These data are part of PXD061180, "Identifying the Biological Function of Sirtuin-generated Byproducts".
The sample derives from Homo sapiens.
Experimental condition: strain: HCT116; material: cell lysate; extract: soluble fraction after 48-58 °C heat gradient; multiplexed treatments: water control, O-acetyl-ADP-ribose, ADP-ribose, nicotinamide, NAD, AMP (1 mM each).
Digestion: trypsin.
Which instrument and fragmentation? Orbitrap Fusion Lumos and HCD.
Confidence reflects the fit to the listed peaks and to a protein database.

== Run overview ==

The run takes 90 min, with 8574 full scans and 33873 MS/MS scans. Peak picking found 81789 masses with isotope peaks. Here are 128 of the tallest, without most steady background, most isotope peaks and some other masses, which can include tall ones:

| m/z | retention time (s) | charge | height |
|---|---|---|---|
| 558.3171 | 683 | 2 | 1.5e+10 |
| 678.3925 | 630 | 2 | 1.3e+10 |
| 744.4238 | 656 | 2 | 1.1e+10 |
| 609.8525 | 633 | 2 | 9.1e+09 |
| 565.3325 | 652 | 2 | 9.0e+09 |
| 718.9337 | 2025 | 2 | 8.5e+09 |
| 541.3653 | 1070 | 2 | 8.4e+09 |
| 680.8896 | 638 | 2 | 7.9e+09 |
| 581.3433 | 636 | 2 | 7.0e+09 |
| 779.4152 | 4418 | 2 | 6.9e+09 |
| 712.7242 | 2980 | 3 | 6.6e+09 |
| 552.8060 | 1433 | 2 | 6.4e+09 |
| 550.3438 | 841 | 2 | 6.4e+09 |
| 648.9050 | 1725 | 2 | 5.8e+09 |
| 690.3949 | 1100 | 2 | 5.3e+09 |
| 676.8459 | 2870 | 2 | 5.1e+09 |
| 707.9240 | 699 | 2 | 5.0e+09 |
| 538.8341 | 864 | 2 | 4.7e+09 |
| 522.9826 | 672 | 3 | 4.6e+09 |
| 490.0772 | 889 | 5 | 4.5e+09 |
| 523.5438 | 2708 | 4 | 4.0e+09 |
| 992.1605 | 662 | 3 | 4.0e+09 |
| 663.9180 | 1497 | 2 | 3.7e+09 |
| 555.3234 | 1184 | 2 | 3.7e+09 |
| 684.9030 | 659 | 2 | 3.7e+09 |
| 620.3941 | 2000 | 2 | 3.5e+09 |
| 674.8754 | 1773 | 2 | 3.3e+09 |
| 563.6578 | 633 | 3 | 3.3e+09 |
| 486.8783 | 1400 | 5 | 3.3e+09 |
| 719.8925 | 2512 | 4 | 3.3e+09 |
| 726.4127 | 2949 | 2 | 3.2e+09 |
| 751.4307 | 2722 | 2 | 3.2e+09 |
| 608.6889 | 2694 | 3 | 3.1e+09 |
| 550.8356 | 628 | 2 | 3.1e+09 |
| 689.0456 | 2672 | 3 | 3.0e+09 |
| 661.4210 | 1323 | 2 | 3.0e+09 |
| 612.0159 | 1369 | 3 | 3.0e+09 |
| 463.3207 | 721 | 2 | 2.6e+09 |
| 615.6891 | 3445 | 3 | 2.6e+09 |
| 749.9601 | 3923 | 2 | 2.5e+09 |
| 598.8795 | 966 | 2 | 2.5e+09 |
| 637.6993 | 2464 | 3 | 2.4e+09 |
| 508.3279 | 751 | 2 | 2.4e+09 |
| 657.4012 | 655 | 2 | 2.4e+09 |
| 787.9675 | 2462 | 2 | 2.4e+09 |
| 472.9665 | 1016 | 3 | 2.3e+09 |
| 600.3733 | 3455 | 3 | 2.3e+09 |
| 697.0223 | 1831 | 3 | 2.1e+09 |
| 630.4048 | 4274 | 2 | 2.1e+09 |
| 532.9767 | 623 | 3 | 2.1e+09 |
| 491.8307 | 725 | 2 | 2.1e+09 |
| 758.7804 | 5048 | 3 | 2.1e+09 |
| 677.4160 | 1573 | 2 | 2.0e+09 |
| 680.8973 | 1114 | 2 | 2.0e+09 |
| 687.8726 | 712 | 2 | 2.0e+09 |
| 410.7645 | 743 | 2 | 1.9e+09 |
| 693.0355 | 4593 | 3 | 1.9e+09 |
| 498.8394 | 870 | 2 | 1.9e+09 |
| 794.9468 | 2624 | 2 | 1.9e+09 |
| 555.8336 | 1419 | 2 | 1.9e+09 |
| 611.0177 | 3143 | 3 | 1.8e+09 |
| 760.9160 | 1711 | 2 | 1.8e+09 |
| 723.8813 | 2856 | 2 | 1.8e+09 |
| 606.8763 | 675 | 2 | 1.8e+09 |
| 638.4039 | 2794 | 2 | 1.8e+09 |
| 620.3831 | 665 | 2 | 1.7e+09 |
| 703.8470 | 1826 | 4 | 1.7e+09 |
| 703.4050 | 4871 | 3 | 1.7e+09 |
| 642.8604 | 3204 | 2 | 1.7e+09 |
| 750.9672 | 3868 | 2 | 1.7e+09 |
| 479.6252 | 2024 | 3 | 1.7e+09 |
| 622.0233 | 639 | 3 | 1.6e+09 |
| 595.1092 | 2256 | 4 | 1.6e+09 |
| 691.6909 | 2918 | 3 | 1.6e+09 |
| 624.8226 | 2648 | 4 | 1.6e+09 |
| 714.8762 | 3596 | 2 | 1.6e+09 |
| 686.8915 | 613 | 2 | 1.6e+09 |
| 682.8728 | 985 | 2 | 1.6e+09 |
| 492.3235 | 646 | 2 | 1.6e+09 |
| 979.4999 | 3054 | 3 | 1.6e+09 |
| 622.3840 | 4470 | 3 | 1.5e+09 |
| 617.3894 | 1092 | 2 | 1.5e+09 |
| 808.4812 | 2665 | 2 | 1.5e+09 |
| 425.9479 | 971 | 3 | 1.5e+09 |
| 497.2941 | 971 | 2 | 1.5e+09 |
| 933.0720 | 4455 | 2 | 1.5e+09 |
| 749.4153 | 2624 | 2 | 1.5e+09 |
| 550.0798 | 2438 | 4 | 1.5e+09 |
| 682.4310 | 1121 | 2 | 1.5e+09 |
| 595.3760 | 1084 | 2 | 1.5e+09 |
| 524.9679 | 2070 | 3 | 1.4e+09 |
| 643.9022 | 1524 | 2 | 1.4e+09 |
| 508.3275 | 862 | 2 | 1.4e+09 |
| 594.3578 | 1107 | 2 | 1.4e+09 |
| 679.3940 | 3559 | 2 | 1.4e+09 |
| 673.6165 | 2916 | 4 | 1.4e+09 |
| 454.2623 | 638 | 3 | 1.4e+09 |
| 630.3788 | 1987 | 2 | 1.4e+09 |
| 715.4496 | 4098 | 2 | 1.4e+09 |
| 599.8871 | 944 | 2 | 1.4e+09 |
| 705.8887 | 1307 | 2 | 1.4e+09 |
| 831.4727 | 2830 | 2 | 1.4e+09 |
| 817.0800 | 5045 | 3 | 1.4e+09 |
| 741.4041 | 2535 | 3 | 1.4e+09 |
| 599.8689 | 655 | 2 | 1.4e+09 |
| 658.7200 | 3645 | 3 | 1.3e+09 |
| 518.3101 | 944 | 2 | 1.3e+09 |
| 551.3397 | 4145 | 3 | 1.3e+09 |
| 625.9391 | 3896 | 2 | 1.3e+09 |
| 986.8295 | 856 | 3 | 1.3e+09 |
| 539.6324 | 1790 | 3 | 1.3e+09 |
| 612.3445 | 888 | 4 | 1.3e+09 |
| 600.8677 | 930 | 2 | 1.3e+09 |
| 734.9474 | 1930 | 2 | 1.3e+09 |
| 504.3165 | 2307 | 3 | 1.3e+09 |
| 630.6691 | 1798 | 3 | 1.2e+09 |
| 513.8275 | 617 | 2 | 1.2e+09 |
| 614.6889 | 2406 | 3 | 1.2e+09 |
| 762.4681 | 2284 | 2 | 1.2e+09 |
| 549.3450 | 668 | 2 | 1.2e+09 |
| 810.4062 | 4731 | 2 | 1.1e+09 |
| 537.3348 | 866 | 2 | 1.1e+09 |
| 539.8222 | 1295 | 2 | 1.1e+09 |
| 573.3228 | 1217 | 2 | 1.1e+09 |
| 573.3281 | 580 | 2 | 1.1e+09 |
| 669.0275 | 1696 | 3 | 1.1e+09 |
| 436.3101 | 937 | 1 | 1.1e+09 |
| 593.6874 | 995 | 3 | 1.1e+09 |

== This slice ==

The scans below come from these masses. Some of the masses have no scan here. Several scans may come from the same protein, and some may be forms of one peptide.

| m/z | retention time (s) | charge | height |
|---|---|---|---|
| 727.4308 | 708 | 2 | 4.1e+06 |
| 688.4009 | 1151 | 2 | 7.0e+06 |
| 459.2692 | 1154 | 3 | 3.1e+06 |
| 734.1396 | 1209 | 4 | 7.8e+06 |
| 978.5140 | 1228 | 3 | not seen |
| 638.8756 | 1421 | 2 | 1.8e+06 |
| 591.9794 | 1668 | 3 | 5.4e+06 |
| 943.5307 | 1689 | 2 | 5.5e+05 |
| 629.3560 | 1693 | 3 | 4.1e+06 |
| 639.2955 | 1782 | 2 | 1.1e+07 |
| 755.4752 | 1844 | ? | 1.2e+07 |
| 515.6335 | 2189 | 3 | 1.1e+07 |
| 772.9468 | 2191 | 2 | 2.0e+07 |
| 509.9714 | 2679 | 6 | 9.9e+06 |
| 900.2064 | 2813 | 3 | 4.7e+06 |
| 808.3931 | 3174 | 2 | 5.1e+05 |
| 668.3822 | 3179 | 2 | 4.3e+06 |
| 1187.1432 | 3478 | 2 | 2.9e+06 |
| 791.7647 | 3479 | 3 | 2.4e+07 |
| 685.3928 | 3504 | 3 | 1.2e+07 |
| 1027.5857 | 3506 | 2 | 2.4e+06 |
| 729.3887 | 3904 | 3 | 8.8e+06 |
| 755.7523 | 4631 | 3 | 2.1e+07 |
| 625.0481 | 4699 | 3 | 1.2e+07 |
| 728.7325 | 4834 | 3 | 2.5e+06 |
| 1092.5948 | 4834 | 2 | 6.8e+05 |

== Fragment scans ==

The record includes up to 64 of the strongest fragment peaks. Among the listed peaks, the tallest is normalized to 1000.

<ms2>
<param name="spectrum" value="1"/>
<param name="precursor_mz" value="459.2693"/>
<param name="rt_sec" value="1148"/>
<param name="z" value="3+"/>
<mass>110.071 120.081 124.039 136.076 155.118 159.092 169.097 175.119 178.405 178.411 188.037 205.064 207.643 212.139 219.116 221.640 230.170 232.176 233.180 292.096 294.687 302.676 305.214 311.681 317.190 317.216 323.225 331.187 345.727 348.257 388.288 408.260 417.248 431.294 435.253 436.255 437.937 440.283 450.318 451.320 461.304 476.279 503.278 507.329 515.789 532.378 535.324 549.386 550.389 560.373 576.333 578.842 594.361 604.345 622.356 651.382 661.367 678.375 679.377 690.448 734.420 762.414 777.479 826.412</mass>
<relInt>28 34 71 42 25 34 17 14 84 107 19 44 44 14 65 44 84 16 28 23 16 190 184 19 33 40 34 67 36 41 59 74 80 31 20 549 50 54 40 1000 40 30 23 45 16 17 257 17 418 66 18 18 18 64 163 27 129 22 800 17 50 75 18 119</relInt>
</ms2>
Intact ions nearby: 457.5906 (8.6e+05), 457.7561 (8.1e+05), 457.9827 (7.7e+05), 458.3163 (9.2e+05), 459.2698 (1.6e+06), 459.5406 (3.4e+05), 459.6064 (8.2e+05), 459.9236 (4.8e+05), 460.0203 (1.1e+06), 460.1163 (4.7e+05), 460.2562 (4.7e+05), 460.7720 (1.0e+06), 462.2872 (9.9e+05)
Possible sequences:
1) [TMTpro]-MVSGM[Oxidation]VK[TMTpro], secure, 99%
Fragment matches: 451.320 -> y(1); 550.389 -> y(2); 436.255 -> b(1); 535.324 -> b(2); 622.356 -> b(3); 679.377 -> b(4); 826.412 -> b(5); 532.378 -> y(2)-H2O; 690.448 -> y(4)-CH4SO; 777.479 -> y(5)-CH4SO; 604.345 -> b(3)-H2O; 661.367 -> b(4)-H2O; 762.414 -> b(5)-CH4SO; 408.260 -> a(1); 507.329 -> a(2); 594.361 -> a(3); 651.382 -> a(4); 437.937 -> prec-CH4SO+++; 205.064 -> internal-GM[Oxidation]; 292.096 -> internal-SGM[Oxidation]; 305.214 -> intact tag

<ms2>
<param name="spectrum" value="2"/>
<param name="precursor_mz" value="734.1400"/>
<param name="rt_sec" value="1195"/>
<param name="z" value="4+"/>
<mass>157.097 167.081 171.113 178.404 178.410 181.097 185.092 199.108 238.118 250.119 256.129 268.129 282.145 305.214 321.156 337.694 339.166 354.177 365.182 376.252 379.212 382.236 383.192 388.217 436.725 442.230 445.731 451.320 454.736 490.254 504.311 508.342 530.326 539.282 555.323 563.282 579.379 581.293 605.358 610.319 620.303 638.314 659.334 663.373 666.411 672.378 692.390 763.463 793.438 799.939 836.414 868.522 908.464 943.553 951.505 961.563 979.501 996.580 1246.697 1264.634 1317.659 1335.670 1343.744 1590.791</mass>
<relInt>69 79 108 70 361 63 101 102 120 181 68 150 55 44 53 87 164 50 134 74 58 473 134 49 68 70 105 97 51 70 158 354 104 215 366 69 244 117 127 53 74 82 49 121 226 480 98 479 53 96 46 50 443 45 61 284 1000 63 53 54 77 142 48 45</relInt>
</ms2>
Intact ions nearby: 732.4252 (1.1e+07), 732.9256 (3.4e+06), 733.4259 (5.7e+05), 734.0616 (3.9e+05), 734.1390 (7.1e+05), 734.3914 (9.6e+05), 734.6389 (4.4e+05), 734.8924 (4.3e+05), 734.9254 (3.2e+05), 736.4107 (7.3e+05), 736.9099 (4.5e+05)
Possible sequences:
1) [TMTpro]-AQTSTDAPTSAPSAPPSTPTPSAGK[TMTpro], secure, 99%
Fragment matches: 451.320 -> y(1); 508.342 -> y(2); 579.379 -> y(3); 666.411 -> y(4); 763.463 -> y(5); 382.236 -> y(5)++; 961.563 -> y(7); 1246.697 -> y(10); 1343.744 -> y(11); 672.378 -> y(11)++; 799.939 -> y(14)++; 376.252 -> b(1); 504.311 -> b(2); 605.358 -> b(3); 692.390 -> b(4); 793.438 -> b(5); 908.464 -> b(6); 979.501 -> b(7); 1264.634 -> b(10); 1335.670 -> b(11); 1590.791 -> b(14); 943.553 -> y(7)-H2O; 663.373 -> y(11)-H2O++; 1317.659 -> b(11)-H2O; 951.505 -> a(7); 157.097 -> internal-PS-CO; 167.081 -> internal-PS-H2O; 171.113 -> internal-PT-CO; 181.097 -> internal-PT-H2O; 185.092 -> internal-PS; 199.108 -> internal-PT; 238.118 -> internal-SAP-H2O; 256.129 -> internal-SAP; 282.145 -> internal-PPS; 383.192 -> internal-PPST; 581.293 -> internal-PPSTPT; 305.214 -> intact tag

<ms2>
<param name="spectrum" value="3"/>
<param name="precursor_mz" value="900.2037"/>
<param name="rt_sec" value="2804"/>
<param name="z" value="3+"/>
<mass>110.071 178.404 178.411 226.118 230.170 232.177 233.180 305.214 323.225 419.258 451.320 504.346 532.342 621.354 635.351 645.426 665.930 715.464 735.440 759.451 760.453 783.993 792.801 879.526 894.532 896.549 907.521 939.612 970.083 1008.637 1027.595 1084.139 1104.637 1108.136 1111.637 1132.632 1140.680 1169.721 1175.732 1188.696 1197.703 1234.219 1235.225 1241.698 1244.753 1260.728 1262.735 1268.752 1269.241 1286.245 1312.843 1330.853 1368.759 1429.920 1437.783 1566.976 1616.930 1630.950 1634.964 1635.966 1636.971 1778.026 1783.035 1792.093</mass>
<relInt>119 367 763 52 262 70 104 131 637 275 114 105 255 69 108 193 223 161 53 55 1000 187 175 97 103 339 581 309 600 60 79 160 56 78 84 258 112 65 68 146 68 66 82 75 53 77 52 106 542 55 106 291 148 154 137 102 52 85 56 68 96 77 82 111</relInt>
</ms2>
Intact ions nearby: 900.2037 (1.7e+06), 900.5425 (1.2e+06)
Possible sequences: not identified

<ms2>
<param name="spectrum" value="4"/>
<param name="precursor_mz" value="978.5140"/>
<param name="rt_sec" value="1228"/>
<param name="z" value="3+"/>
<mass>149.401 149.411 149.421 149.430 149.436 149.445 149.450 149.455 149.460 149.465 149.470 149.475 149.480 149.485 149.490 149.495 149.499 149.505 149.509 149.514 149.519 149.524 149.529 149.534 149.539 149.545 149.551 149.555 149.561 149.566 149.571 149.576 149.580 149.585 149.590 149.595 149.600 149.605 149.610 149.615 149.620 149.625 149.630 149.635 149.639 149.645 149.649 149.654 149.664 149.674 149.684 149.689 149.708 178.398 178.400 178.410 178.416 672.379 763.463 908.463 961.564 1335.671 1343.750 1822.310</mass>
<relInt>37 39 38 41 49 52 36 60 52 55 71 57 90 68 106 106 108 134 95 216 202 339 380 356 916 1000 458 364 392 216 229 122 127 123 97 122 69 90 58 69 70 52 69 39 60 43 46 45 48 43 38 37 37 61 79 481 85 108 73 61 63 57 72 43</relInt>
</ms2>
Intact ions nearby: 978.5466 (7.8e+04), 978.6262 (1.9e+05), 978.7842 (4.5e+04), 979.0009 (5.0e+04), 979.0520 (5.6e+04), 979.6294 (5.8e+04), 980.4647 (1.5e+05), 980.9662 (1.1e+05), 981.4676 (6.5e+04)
The same neutral mass as scan 2, at another charge. The peaks in common include that scan's b(6), b(11), y(5), y(7), y(11) and y(11)++.
Possible sequences:
1) [TMTpro]-AQTSTDAPTSAPSAPPSTPTPSAGK[TMTpro], uncertain, 60%
Fragment matches: 763.463 -> y(5); 961.564 -> y(7); 1343.750 -> y(11); 672.379 -> y(11)++; 908.463 -> b(6); 1335.671 -> b(11)

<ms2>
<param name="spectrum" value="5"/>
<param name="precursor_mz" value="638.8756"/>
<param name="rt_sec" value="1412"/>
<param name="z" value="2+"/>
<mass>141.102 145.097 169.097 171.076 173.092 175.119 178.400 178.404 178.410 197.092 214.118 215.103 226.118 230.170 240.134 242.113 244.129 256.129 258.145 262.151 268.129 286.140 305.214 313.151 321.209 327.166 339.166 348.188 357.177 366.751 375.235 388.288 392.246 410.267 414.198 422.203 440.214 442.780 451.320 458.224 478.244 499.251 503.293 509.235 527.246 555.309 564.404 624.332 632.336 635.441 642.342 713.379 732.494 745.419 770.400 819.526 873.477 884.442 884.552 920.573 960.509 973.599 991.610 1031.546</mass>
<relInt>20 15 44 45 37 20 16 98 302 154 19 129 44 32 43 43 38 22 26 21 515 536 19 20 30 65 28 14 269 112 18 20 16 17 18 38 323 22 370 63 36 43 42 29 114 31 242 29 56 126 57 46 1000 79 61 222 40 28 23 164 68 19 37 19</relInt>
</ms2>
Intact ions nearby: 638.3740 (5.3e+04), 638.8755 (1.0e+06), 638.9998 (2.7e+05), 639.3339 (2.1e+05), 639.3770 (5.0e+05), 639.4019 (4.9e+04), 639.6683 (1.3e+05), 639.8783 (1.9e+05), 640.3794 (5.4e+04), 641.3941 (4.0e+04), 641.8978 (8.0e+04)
Possible sequences:
1) [Acetyl]-ATAATSPALK[TMTpro], secure, 99%
Fragment matches: 451.320 -> y(1); 564.404 -> y(2); 635.441 -> y(3); 732.494 -> y(4); 819.526 -> y(5); 410.267 -> y(5)++; 920.573 -> y(6); 991.610 -> y(7); 215.103 -> b(2); 286.140 -> b(3); 357.177 -> b(4); 458.224 -> b(5); 973.599 -> y(7)-H2O; 197.092 -> b(2)-H2O; 268.129 -> b(3)-H2O; 339.166 -> b(4)-H2O; 440.214 -> b(5)-H2O; 527.246 -> b(6)-H2O; 258.145 -> a(3); 141.102 -> internal-PA-CO; 145.097 -> internal-TA-CO; 169.097 -> internal-PA; 173.092 -> internal-TA; 226.118 -> internal-TAA-H2O; 244.129 -> internal-TAA; 256.129 -> internal-SPA; 305.214 -> intact tag

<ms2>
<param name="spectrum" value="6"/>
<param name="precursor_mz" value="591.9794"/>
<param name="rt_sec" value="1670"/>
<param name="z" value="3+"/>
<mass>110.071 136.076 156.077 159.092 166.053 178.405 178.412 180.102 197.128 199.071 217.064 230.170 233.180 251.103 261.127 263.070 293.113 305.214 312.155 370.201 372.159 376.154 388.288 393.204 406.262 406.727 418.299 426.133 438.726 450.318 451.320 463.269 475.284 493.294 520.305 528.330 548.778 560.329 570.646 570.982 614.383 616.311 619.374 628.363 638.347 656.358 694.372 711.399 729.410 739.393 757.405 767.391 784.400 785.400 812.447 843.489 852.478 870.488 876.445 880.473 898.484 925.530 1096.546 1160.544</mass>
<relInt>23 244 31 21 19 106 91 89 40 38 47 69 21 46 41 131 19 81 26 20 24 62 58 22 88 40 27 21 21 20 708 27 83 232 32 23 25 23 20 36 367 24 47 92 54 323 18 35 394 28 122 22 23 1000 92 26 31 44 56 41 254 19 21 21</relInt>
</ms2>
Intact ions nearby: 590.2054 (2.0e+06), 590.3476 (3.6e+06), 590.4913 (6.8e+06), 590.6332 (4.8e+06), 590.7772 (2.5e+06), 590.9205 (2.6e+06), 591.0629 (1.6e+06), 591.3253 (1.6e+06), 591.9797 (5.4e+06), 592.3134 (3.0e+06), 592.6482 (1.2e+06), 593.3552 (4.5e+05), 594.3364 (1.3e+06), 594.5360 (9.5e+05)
Possible sequences:
1) [TMTpro]-TSYELM[Oxidation]DYK[TMTpro], secure, 99%
Fragment matches: 451.320 -> y(1); 614.383 -> y(2); 729.410 -> y(3); 876.445 -> y(4); 438.726 -> y(4)++; 406.262 -> b(1); 493.294 -> b(2); 656.358 -> b(3); 785.400 -> b(4); 898.484 -> b(5); 1160.544 -> b(7); 711.399 -> y(3)-H2O; 812.447 -> y(4)-CH4SO; 406.727 -> y(4)-CH4SO++; 925.530 -> y(5)-CH4SO; 475.284 -> b(2)-H2O; 638.347 -> b(3)-H2O; 767.391 -> b(4)-H2O; 880.473 -> b(5)-H2O; 1096.546 -> b(7)-CH4SO; 628.363 -> a(3); 757.405 -> a(4); 870.488 -> a(5); 570.646 -> prec-CH4SO+++; 251.103 -> internal-SY; 261.127 -> internal-LM[Oxidation]; 263.070 -> internal-M[Oxidation]D; 293.113 -> internal-YE; 376.154 -> internal-LM[Oxidation]D; 426.133 -> internal-M[Oxidation]DY; 136.076 -> immonium Y; 305.214 -> intact tag; 570.982 -> prec-CH4SO+++ iso1

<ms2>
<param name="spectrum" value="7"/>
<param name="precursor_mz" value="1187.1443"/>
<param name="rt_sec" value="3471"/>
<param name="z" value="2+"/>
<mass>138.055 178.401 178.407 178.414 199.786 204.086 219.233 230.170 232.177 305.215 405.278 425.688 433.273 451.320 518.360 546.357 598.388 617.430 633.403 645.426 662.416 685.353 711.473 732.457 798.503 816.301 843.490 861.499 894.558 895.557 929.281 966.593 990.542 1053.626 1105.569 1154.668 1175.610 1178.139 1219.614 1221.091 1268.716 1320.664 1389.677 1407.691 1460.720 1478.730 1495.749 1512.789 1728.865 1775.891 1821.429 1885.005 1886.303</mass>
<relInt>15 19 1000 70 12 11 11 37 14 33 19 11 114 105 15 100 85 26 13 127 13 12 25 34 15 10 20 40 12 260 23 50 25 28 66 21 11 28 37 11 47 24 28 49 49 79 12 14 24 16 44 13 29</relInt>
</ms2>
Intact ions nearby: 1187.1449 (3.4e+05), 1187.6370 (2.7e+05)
Possible sequences:
1) [TMTpro]-QLVSEEDNTSAPSLFK[TMTpro], secure, 99%
Fragment matches: 451.320 -> y(1); 598.388 -> y(2); 711.473 -> y(3); 798.503 -> y(4); 895.557 -> y(5); 966.593 -> y(6); 1053.626 -> y(7); 1154.668 -> y(8); 1268.716 -> y(9); 1512.789 -> y(11); 1728.865 -> y(13); 433.273 -> b(1); 546.357 -> b(2); 645.426 -> b(3); 732.457 -> b(4); 861.499 -> b(5); 990.542 -> b(6); 1105.569 -> b(7); 1219.614 -> b(8); 1320.664 -> b(9); 1407.691 -> b(10); 1478.730 -> b(11); 1775.891 -> b(14); 1495.749 -> y(11)-NH3; 843.490 -> b(5)-H2O; 1389.677 -> b(10)-H2O; 1460.720 -> b(11)-H2O; 405.278 -> a(1); 518.360 -> a(2); 617.430 -> a(3); 1178.139 -> prec-H2O++; 305.215 -> intact tag

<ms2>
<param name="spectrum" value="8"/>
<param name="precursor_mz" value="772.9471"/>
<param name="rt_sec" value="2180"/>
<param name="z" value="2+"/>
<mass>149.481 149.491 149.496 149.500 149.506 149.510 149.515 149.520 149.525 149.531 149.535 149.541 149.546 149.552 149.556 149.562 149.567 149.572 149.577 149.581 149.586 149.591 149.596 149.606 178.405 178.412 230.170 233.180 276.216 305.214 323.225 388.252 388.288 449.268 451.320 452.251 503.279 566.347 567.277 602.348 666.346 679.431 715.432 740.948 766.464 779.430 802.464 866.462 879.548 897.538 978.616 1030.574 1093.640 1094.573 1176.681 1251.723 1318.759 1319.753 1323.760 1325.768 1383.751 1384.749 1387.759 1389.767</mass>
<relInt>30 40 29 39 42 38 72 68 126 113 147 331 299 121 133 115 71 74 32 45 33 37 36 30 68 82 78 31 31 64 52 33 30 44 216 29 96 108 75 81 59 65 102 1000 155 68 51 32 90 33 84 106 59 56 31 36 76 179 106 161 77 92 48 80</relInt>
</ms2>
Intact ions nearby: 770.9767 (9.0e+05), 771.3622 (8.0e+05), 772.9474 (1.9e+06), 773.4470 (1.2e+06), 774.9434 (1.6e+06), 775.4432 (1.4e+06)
Possible sequences:
1) [TMTpro]-M[Oxidation]DVISIDK[TMTpro], secure, 99%
Fragment matches: 451.320 -> y(1); 566.347 -> y(2); 679.431 -> y(3); 766.464 -> y(4); 879.548 -> y(5); 978.616 -> y(6); 1093.640 -> y(7); 452.251 -> b(1); 567.277 -> b(2); 666.346 -> b(3); 779.430 -> b(4); 866.462 -> b(5); 1094.573 -> b(7); 503.279 -> b(2)-CH4SO; 602.348 -> b(3)-CH4SO; 715.432 -> b(4)-CH4SO; 802.464 -> b(5)-CH4SO; 1030.574 -> b(7)-CH4SO; 740.948 -> prec-CH4SO++; 305.214 -> intact tag

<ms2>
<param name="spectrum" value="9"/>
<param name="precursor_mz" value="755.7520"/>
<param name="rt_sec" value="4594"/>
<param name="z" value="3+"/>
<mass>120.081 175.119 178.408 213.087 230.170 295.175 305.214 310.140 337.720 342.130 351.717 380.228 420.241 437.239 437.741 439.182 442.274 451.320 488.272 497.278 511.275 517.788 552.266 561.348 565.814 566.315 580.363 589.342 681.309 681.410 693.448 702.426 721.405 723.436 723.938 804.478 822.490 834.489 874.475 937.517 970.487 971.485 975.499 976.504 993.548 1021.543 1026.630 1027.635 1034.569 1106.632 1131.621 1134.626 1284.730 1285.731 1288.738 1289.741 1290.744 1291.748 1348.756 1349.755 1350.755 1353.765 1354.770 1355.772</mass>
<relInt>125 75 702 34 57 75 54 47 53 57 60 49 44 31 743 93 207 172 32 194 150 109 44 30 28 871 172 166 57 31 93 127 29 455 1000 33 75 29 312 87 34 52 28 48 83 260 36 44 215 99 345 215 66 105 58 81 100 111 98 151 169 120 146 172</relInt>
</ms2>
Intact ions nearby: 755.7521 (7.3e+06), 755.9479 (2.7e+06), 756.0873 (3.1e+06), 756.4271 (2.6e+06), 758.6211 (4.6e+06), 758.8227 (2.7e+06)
Possible sequences:
1) [TMTpro]-HFIGDFLPPDELEK[TMTpro], secure, 99%
Fragment matches: 451.320 -> y(1); 580.363 -> y(2); 693.448 -> y(3); 822.490 -> y(4); 937.517 -> y(5); 1034.569 -> y(6); 517.788 -> y(6)++; 1131.621 -> y(7); 566.315 -> y(7)++; 442.274 -> b(1); 589.342 -> b(2); 295.175 -> b(2)++; 702.426 -> b(3); 351.717 -> b(3)++; 380.228 -> b(4)++; 874.475 -> b(5); 437.741 -> b(5)++; 1021.543 -> b(6); 511.275 -> b(6)++; 1134.626 -> b(7); 804.478 -> y(4)-H2O; 561.348 -> a(2); 993.548 -> a(6); 1106.632 -> a(7); 213.087 -> internal-PD; 310.140 -> internal-PPD; 342.130 -> internal-PDE; 439.182 -> internal-PPDE; 552.266 -> internal-PPDEL; 681.309 -> internal-PPDELE; 120.081 -> immonium F; 305.214 -> intact tag

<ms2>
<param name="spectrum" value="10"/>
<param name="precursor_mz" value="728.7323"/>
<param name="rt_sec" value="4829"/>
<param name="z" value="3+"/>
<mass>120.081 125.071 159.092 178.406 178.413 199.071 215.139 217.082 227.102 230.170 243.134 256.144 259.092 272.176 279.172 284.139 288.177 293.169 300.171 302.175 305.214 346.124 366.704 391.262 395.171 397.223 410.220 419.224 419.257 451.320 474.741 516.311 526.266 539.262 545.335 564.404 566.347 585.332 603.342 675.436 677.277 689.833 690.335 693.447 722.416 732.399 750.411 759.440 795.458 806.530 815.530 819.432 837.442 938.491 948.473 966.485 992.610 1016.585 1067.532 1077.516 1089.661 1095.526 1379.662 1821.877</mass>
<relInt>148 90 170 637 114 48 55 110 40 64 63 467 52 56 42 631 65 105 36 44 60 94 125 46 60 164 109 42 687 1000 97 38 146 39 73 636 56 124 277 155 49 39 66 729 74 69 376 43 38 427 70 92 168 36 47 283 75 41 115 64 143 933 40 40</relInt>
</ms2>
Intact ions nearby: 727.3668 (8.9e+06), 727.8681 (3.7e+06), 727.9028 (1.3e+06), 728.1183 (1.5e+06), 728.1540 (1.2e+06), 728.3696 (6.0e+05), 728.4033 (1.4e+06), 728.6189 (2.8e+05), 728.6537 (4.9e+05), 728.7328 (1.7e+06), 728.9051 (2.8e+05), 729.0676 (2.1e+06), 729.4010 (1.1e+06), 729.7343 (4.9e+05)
Possible sequences:
1) [TMTpro]-NPSFSEEPWLEIK[TMTpro], secure, 99%
Fragment matches: 451.320 -> y(1); 564.404 -> y(2); 693.447 -> y(3); 806.530 -> y(4); 992.610 -> y(5); 1089.661 -> y(6); 545.335 -> y(6)++; 419.257 -> b(1); 516.311 -> b(2); 603.342 -> b(3); 750.411 -> b(4); 837.442 -> b(5); 966.485 -> b(6); 1095.526 -> b(7); 675.436 -> y(3)-H2O; 585.332 -> b(3)-H2O; 732.399 -> b(4)-H2O; 819.432 -> b(5)-H2O; 948.473 -> b(6)-H2O; 1077.516 -> b(7)-H2O; 391.262 -> a(1); 722.416 -> a(4); 938.491 -> a(6); 1067.532 -> a(7); 199.071 -> internal-SE-H2O; 215.139 -> internal-LE-CO; 217.082 -> internal-SE; 227.102 -> internal-EP; 243.134 -> internal-LE; 256.144 -> internal-PW-CO; 259.092 -> internal-EE; 272.176 -> internal-WL-CO; 284.139 -> internal-PW; 300.171 -> internal-WL; 346.124 -> internal-SEE; 397.223 -> internal-PWL; 526.266 -> internal-EPWL; 677.277 -> internal-PSFSEE; 120.081 -> immonium F; 159.092 -> immonium W; 305.214 -> intact tag

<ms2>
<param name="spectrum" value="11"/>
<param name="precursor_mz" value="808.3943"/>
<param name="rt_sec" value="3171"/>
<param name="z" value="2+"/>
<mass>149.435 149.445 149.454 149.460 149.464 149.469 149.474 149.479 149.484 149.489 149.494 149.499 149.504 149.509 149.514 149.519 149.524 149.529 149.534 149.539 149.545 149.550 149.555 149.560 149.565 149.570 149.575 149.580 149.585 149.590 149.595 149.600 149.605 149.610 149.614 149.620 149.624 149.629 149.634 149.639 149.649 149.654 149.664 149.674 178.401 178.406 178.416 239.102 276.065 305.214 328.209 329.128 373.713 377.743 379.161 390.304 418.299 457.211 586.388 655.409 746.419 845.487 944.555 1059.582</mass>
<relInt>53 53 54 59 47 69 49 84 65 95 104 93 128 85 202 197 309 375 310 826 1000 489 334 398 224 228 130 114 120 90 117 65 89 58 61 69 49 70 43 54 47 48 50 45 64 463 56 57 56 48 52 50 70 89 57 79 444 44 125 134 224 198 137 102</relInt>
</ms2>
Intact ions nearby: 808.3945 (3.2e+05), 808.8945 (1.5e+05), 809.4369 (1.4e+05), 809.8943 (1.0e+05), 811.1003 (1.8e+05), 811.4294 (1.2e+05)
Possible sequences:
1) [TMTpro]-LPAC[Carbamidomethyl]VVDC[Carbamidomethyl]GTGY, probable, 90%
Fragment matches: 239.102 -> y(2); 418.299 -> b(1); 586.388 -> b(3); 746.419 -> b(4); 845.487 -> b(5); 944.555 -> b(6); 1059.582 -> b(7); 379.161 -> y(4)-H2O; 390.304 -> a(1); 305.214 -> intact tag

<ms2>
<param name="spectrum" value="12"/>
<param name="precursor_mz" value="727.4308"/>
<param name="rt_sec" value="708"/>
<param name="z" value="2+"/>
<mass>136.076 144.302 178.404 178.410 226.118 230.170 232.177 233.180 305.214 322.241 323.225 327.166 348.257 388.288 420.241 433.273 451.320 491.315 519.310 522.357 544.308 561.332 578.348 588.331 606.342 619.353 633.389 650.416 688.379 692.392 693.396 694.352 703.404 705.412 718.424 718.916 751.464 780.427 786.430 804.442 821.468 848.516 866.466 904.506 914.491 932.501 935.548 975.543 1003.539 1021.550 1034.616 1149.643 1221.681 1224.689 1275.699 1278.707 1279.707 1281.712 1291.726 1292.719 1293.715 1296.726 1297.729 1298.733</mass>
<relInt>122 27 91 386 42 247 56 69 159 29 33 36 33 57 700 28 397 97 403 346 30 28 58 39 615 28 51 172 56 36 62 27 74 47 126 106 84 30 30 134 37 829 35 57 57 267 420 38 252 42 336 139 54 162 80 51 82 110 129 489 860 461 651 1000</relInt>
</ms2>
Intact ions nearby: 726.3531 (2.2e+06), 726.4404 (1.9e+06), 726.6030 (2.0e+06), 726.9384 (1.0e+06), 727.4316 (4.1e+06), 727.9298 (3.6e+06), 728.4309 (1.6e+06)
Possible sequences:
1) [TMTpro]-DVSPTQAK[TMTpro], secure, 99%
Fragment matches: 451.320 -> y(1); 522.357 -> y(2); 650.416 -> y(3); 751.464 -> y(4); 848.516 -> y(5); 935.548 -> y(6); 1034.616 -> y(7); 420.241 -> b(1); 519.310 -> b(2); 606.342 -> b(3); 804.442 -> b(5); 932.501 -> b(6); 1003.539 -> b(7); 633.389 -> y(3)-NH3; 588.331 -> b(3)-H2O; 786.430 -> b(5)-H2O; 914.491 -> b(6)-H2O; 491.315 -> a(2); 578.348 -> a(3); 904.506 -> a(6); 975.543 -> a(7); 718.424 -> prec-H2O++; 718.916 -> prec-NH3++; 327.166 -> internal-PTQ; 305.214 -> intact tag

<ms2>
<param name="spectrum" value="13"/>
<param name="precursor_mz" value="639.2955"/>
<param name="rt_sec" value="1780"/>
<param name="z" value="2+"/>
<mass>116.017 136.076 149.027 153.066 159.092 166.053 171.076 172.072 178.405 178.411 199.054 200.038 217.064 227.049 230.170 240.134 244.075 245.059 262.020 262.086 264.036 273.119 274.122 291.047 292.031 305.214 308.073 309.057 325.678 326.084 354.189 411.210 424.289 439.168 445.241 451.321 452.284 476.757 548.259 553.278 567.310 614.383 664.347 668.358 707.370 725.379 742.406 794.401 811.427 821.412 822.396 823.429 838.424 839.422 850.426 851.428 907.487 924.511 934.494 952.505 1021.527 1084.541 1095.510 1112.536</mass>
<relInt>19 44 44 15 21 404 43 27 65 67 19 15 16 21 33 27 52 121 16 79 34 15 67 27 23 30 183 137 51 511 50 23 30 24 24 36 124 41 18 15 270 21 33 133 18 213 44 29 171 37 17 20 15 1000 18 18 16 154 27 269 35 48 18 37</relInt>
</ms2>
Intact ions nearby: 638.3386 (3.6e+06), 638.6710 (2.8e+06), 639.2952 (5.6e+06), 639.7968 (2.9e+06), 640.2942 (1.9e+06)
Possible sequences:
1) [TMTpro]-FDTGNLC[Carbamidomethyl]M[Oxidation], secure, 99%
Fragment matches: 166.053 -> y(1); 326.084 -> y(2); 439.168 -> y(3); 452.284 -> b(1); 567.310 -> b(2); 668.358 -> b(3); 725.379 -> b(4); 839.422 -> b(5); 952.505 -> b(6); 1112.536 -> b(7); 262.086 -> y(2)-CH4SO; 308.073 -> y(2)-H2O; 707.370 -> b(4)-H2O; 821.412 -> b(5)-H2O; 822.396 -> b(5)-NH3; 934.494 -> b(6)-H2O; 1095.510 -> b(7)-NH3; 424.289 -> a(1); 811.427 -> a(5); 924.511 -> a(6); 1084.541 -> a(7); 172.072 -> internal-GN; 273.119 -> internal-TGN; 274.122 -> internal-LC[Carbamidomethyl]; 305.214 -> intact tag

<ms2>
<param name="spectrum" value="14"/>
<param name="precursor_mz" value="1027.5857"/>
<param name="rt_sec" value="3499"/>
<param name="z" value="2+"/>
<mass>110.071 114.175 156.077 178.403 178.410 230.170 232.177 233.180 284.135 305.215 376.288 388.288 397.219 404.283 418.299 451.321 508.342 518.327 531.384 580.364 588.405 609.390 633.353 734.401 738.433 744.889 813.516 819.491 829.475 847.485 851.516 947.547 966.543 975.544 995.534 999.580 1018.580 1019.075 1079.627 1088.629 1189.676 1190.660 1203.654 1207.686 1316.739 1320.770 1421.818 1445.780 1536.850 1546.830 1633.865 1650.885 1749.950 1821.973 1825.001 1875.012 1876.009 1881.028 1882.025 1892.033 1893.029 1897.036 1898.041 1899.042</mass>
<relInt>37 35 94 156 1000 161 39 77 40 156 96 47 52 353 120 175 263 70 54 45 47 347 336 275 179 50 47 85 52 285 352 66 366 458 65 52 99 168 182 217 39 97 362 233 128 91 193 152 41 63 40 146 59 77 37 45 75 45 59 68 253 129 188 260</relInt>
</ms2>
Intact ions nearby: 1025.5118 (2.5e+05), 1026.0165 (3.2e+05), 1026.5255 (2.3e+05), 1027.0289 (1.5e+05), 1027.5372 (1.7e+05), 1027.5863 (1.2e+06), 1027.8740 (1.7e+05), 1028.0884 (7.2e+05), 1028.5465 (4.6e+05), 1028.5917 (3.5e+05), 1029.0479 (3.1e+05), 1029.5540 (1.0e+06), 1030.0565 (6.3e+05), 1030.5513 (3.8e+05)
Possible sequences:
1) [TMTpro]-VNDTIQIDLETGK[TMTpro], secure, 99%
Fragment matches: 451.321 -> y(1); 508.342 -> y(2); 609.390 -> y(3); 738.433 -> y(4); 851.516 -> y(5); 966.543 -> y(6); 1079.627 -> y(7); 1207.686 -> y(8); 1320.770 -> y(9); 1421.818 -> y(10); 1536.850 -> y(11); 1650.885 -> y(12); 404.283 -> b(1); 518.327 -> b(2); 633.353 -> b(3); 734.401 -> b(4); 847.485 -> b(5); 975.544 -> b(6); 1088.629 -> b(7); 1203.654 -> b(8); 1316.739 -> b(9); 1445.780 -> b(10); 1546.830 -> b(11); 1189.676 -> y(8)-H2O; 1190.660 -> y(8)-NH3; 1633.865 -> y(12)-NH3; 829.475 -> b(5)-H2O; 376.288 -> a(1); 819.491 -> a(5); 947.547 -> a(6); 1018.580 -> prec-H2O++; 1019.075 -> prec-NH3++; 305.215 -> intact tag

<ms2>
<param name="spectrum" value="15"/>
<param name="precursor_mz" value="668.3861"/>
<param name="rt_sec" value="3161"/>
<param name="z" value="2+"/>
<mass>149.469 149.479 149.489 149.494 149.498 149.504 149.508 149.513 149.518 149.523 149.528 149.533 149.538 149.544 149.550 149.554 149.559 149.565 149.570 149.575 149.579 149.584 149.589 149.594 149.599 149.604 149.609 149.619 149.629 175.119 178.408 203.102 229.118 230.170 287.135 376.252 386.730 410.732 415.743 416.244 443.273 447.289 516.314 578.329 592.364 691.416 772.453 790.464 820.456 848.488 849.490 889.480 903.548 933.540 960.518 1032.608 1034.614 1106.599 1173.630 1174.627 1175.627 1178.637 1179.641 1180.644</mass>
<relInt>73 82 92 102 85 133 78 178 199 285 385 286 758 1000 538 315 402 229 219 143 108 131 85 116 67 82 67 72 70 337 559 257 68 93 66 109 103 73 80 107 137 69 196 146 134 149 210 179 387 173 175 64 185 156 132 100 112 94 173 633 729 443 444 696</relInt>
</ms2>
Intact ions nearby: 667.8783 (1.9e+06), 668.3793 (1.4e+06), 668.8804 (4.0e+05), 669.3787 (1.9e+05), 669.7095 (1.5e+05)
Possible sequences:
1) [TMTpro]-AAMIELVER, probable, 90%
Fragment matches: 175.119 -> y(1); 516.314 -> y(4); 889.480 -> y(7); 960.518 -> y(8); 376.252 -> b(1); 447.289 -> b(2); 578.329 -> b(3); 691.416 -> b(4); 820.456 -> b(5); 933.540 -> b(6); 1032.608 -> b(7); 287.135 -> y(2)-NH3

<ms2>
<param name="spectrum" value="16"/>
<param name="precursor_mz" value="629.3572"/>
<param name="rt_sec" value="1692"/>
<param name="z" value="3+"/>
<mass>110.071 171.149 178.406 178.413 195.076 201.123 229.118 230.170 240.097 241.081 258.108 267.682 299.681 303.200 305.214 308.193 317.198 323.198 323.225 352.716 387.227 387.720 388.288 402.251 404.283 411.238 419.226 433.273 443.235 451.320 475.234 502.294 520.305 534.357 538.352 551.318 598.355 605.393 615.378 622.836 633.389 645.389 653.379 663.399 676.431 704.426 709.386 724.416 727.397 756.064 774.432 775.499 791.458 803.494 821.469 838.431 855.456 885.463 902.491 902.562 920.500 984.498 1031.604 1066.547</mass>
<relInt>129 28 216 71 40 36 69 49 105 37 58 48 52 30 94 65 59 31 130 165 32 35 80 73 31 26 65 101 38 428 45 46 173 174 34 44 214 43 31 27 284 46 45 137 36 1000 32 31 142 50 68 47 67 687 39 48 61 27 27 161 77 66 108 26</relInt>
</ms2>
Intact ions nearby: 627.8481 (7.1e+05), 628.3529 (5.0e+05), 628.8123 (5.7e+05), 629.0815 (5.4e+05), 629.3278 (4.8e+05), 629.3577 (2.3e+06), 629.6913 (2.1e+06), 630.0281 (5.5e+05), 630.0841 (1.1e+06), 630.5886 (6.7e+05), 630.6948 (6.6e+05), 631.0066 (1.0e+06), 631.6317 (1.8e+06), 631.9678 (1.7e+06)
Possible sequences:
1) [TMTpro]-QSLAVVEQEM[Oxidation]K[TMTpro], secure, 99%
Fragment matches: 451.320 -> y(1); 598.355 -> y(2); 299.681 -> y(2)++; 727.397 -> y(3); 855.456 -> y(4); 984.498 -> y(5); 433.273 -> b(1); 520.305 -> b(2); 633.389 -> b(3); 704.426 -> b(4); 803.494 -> b(5); 902.562 -> b(6); 1031.604 -> b(7); 534.357 -> y(2)-CH4SO; 267.682 -> y(2)-CH4SO++; 663.399 -> y(3)-CH4SO; 709.386 -> y(3)-H2O; 791.458 -> y(4)-CH4SO; 838.431 -> y(4)-NH3; 419.226 -> y(4)-H2O++; 920.500 -> y(5)-CH4SO; 1066.547 -> y(6)-NH3; 502.294 -> b(2)-H2O; 615.378 -> b(3)-H2O; 605.393 -> a(3); 676.431 -> a(4); 775.499 -> a(5); 201.123 -> internal-SL; 229.118 -> internal-VE; 240.097 -> internal-EQ-H2O; 258.108 -> internal-EQ; 305.214 -> intact tag

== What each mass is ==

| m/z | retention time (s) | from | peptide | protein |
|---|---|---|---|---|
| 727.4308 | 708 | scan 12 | [TMTpro]-DVSPTQAK[TMTpro] | COG1 |
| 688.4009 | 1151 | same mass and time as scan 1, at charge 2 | [TMTpro]-MVSGM[Oxidation]VK[TMTpro] | KARS1 |
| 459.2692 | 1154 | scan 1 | [TMTpro]-MVSGM[Oxidation]VK[TMTpro] | KARS1 |
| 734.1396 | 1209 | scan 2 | [TMTpro]-AQTSTDAPTSAPSAPPSTPTPSAGK[TMTpro] | SUGP1 |
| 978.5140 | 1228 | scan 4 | [TMTpro]-AQTSTDAPTSAPSAPPSTPTPSAGK[TMTpro] (uncertain) | SUGP1, if the peptide is right |
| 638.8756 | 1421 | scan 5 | [Acetyl]-ATAATSPALK[TMTpro] | COG1 |
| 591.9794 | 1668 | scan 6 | [TMTpro]-TSYELM[Oxidation]DYK[TMTpro] | PSMD6 |
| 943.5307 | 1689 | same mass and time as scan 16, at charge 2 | [TMTpro]-QSLAVVEQEM[Oxidation]K[TMTpro] | PSMD6 |
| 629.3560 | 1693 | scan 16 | [TMTpro]-QSLAVVEQEM[Oxidation]K[TMTpro] | PSMD6 |
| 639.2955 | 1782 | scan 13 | [TMTpro]-FDTGNLC[Carbamidomethyl]M[Oxidation] | RPS4X (or a close relative) |
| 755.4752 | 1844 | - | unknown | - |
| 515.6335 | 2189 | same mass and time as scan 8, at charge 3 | [TMTpro]-M[Oxidation]DVISIDK[TMTpro] | RPS4X |
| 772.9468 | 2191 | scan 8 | [TMTpro]-M[Oxidation]DVISIDK[TMTpro] | RPS4X |
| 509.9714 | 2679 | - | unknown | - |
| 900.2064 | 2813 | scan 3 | unknown | - |
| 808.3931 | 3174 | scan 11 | [TMTpro]-LPAC[Carbamidomethyl]VVDC[Carbamidomethyl]GTGY | ACTR3 |
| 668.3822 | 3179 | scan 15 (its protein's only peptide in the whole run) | [TMTpro]-AAMIELVER | TRIM44 (rests on one peptide) |
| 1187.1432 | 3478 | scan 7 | [TMTpro]-QLVSEEDNTSAPSLFK[TMTpro] | COG1 |
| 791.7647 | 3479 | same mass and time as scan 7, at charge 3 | [TMTpro]-QLVSEEDNTSAPSLFK[TMTpro] | COG1 |
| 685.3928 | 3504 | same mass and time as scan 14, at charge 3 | [TMTpro]-VNDTIQIDLETGK[TMTpro] | RPS4X |
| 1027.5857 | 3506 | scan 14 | [TMTpro]-VNDTIQIDLETGK[TMTpro] | RPS4X |
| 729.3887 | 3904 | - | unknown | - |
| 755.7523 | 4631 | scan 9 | [TMTpro]-HFIGDFLPPDELEK[TMTpro] | SUGP1 |
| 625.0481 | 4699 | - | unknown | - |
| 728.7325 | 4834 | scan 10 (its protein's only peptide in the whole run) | [TMTpro]-NPSFSEEPWLEIK[TMTpro] | SYNE2 (rests on one peptide) |
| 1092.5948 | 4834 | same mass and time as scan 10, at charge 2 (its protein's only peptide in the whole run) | [TMTpro]-NPSFSEEPWLEIK[TMTpro] | SYNE2 (rests on one peptide) |

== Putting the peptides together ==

- Scans 2 and 9: 2 peptides of SURP and G-patch domain-containing protein 1 (SUGP1, Q8IWZ8). These scans cover residues 99-123 and 523-536 of its 645 residues. Scan 4 may belong here too.
- Scans 5, 7 and 12: 3 peptides of Conserved oligomeric Golgi complex subunit 1 (COG1, Q8WTW3). These scans cover residues 2-11, 546-553 and 956-971 of its 980 residues.
- Scans 6 and 16: 2 peptides of 26S proteasome non-ATPase regulatory subunit 6 (PSMD6, Q15008). These scans cover residues 209-217 and 273-283 of its 389 residues.
- Scans 8, 13 and 14: 3 peptides of Small ribosomal subunit protein eS4, X isoform (RPS4X, P62701). These scans cover residues 87-94, 156-168 and 175-182 of its 263 residues. 1 of the peptides could also come from a close relative.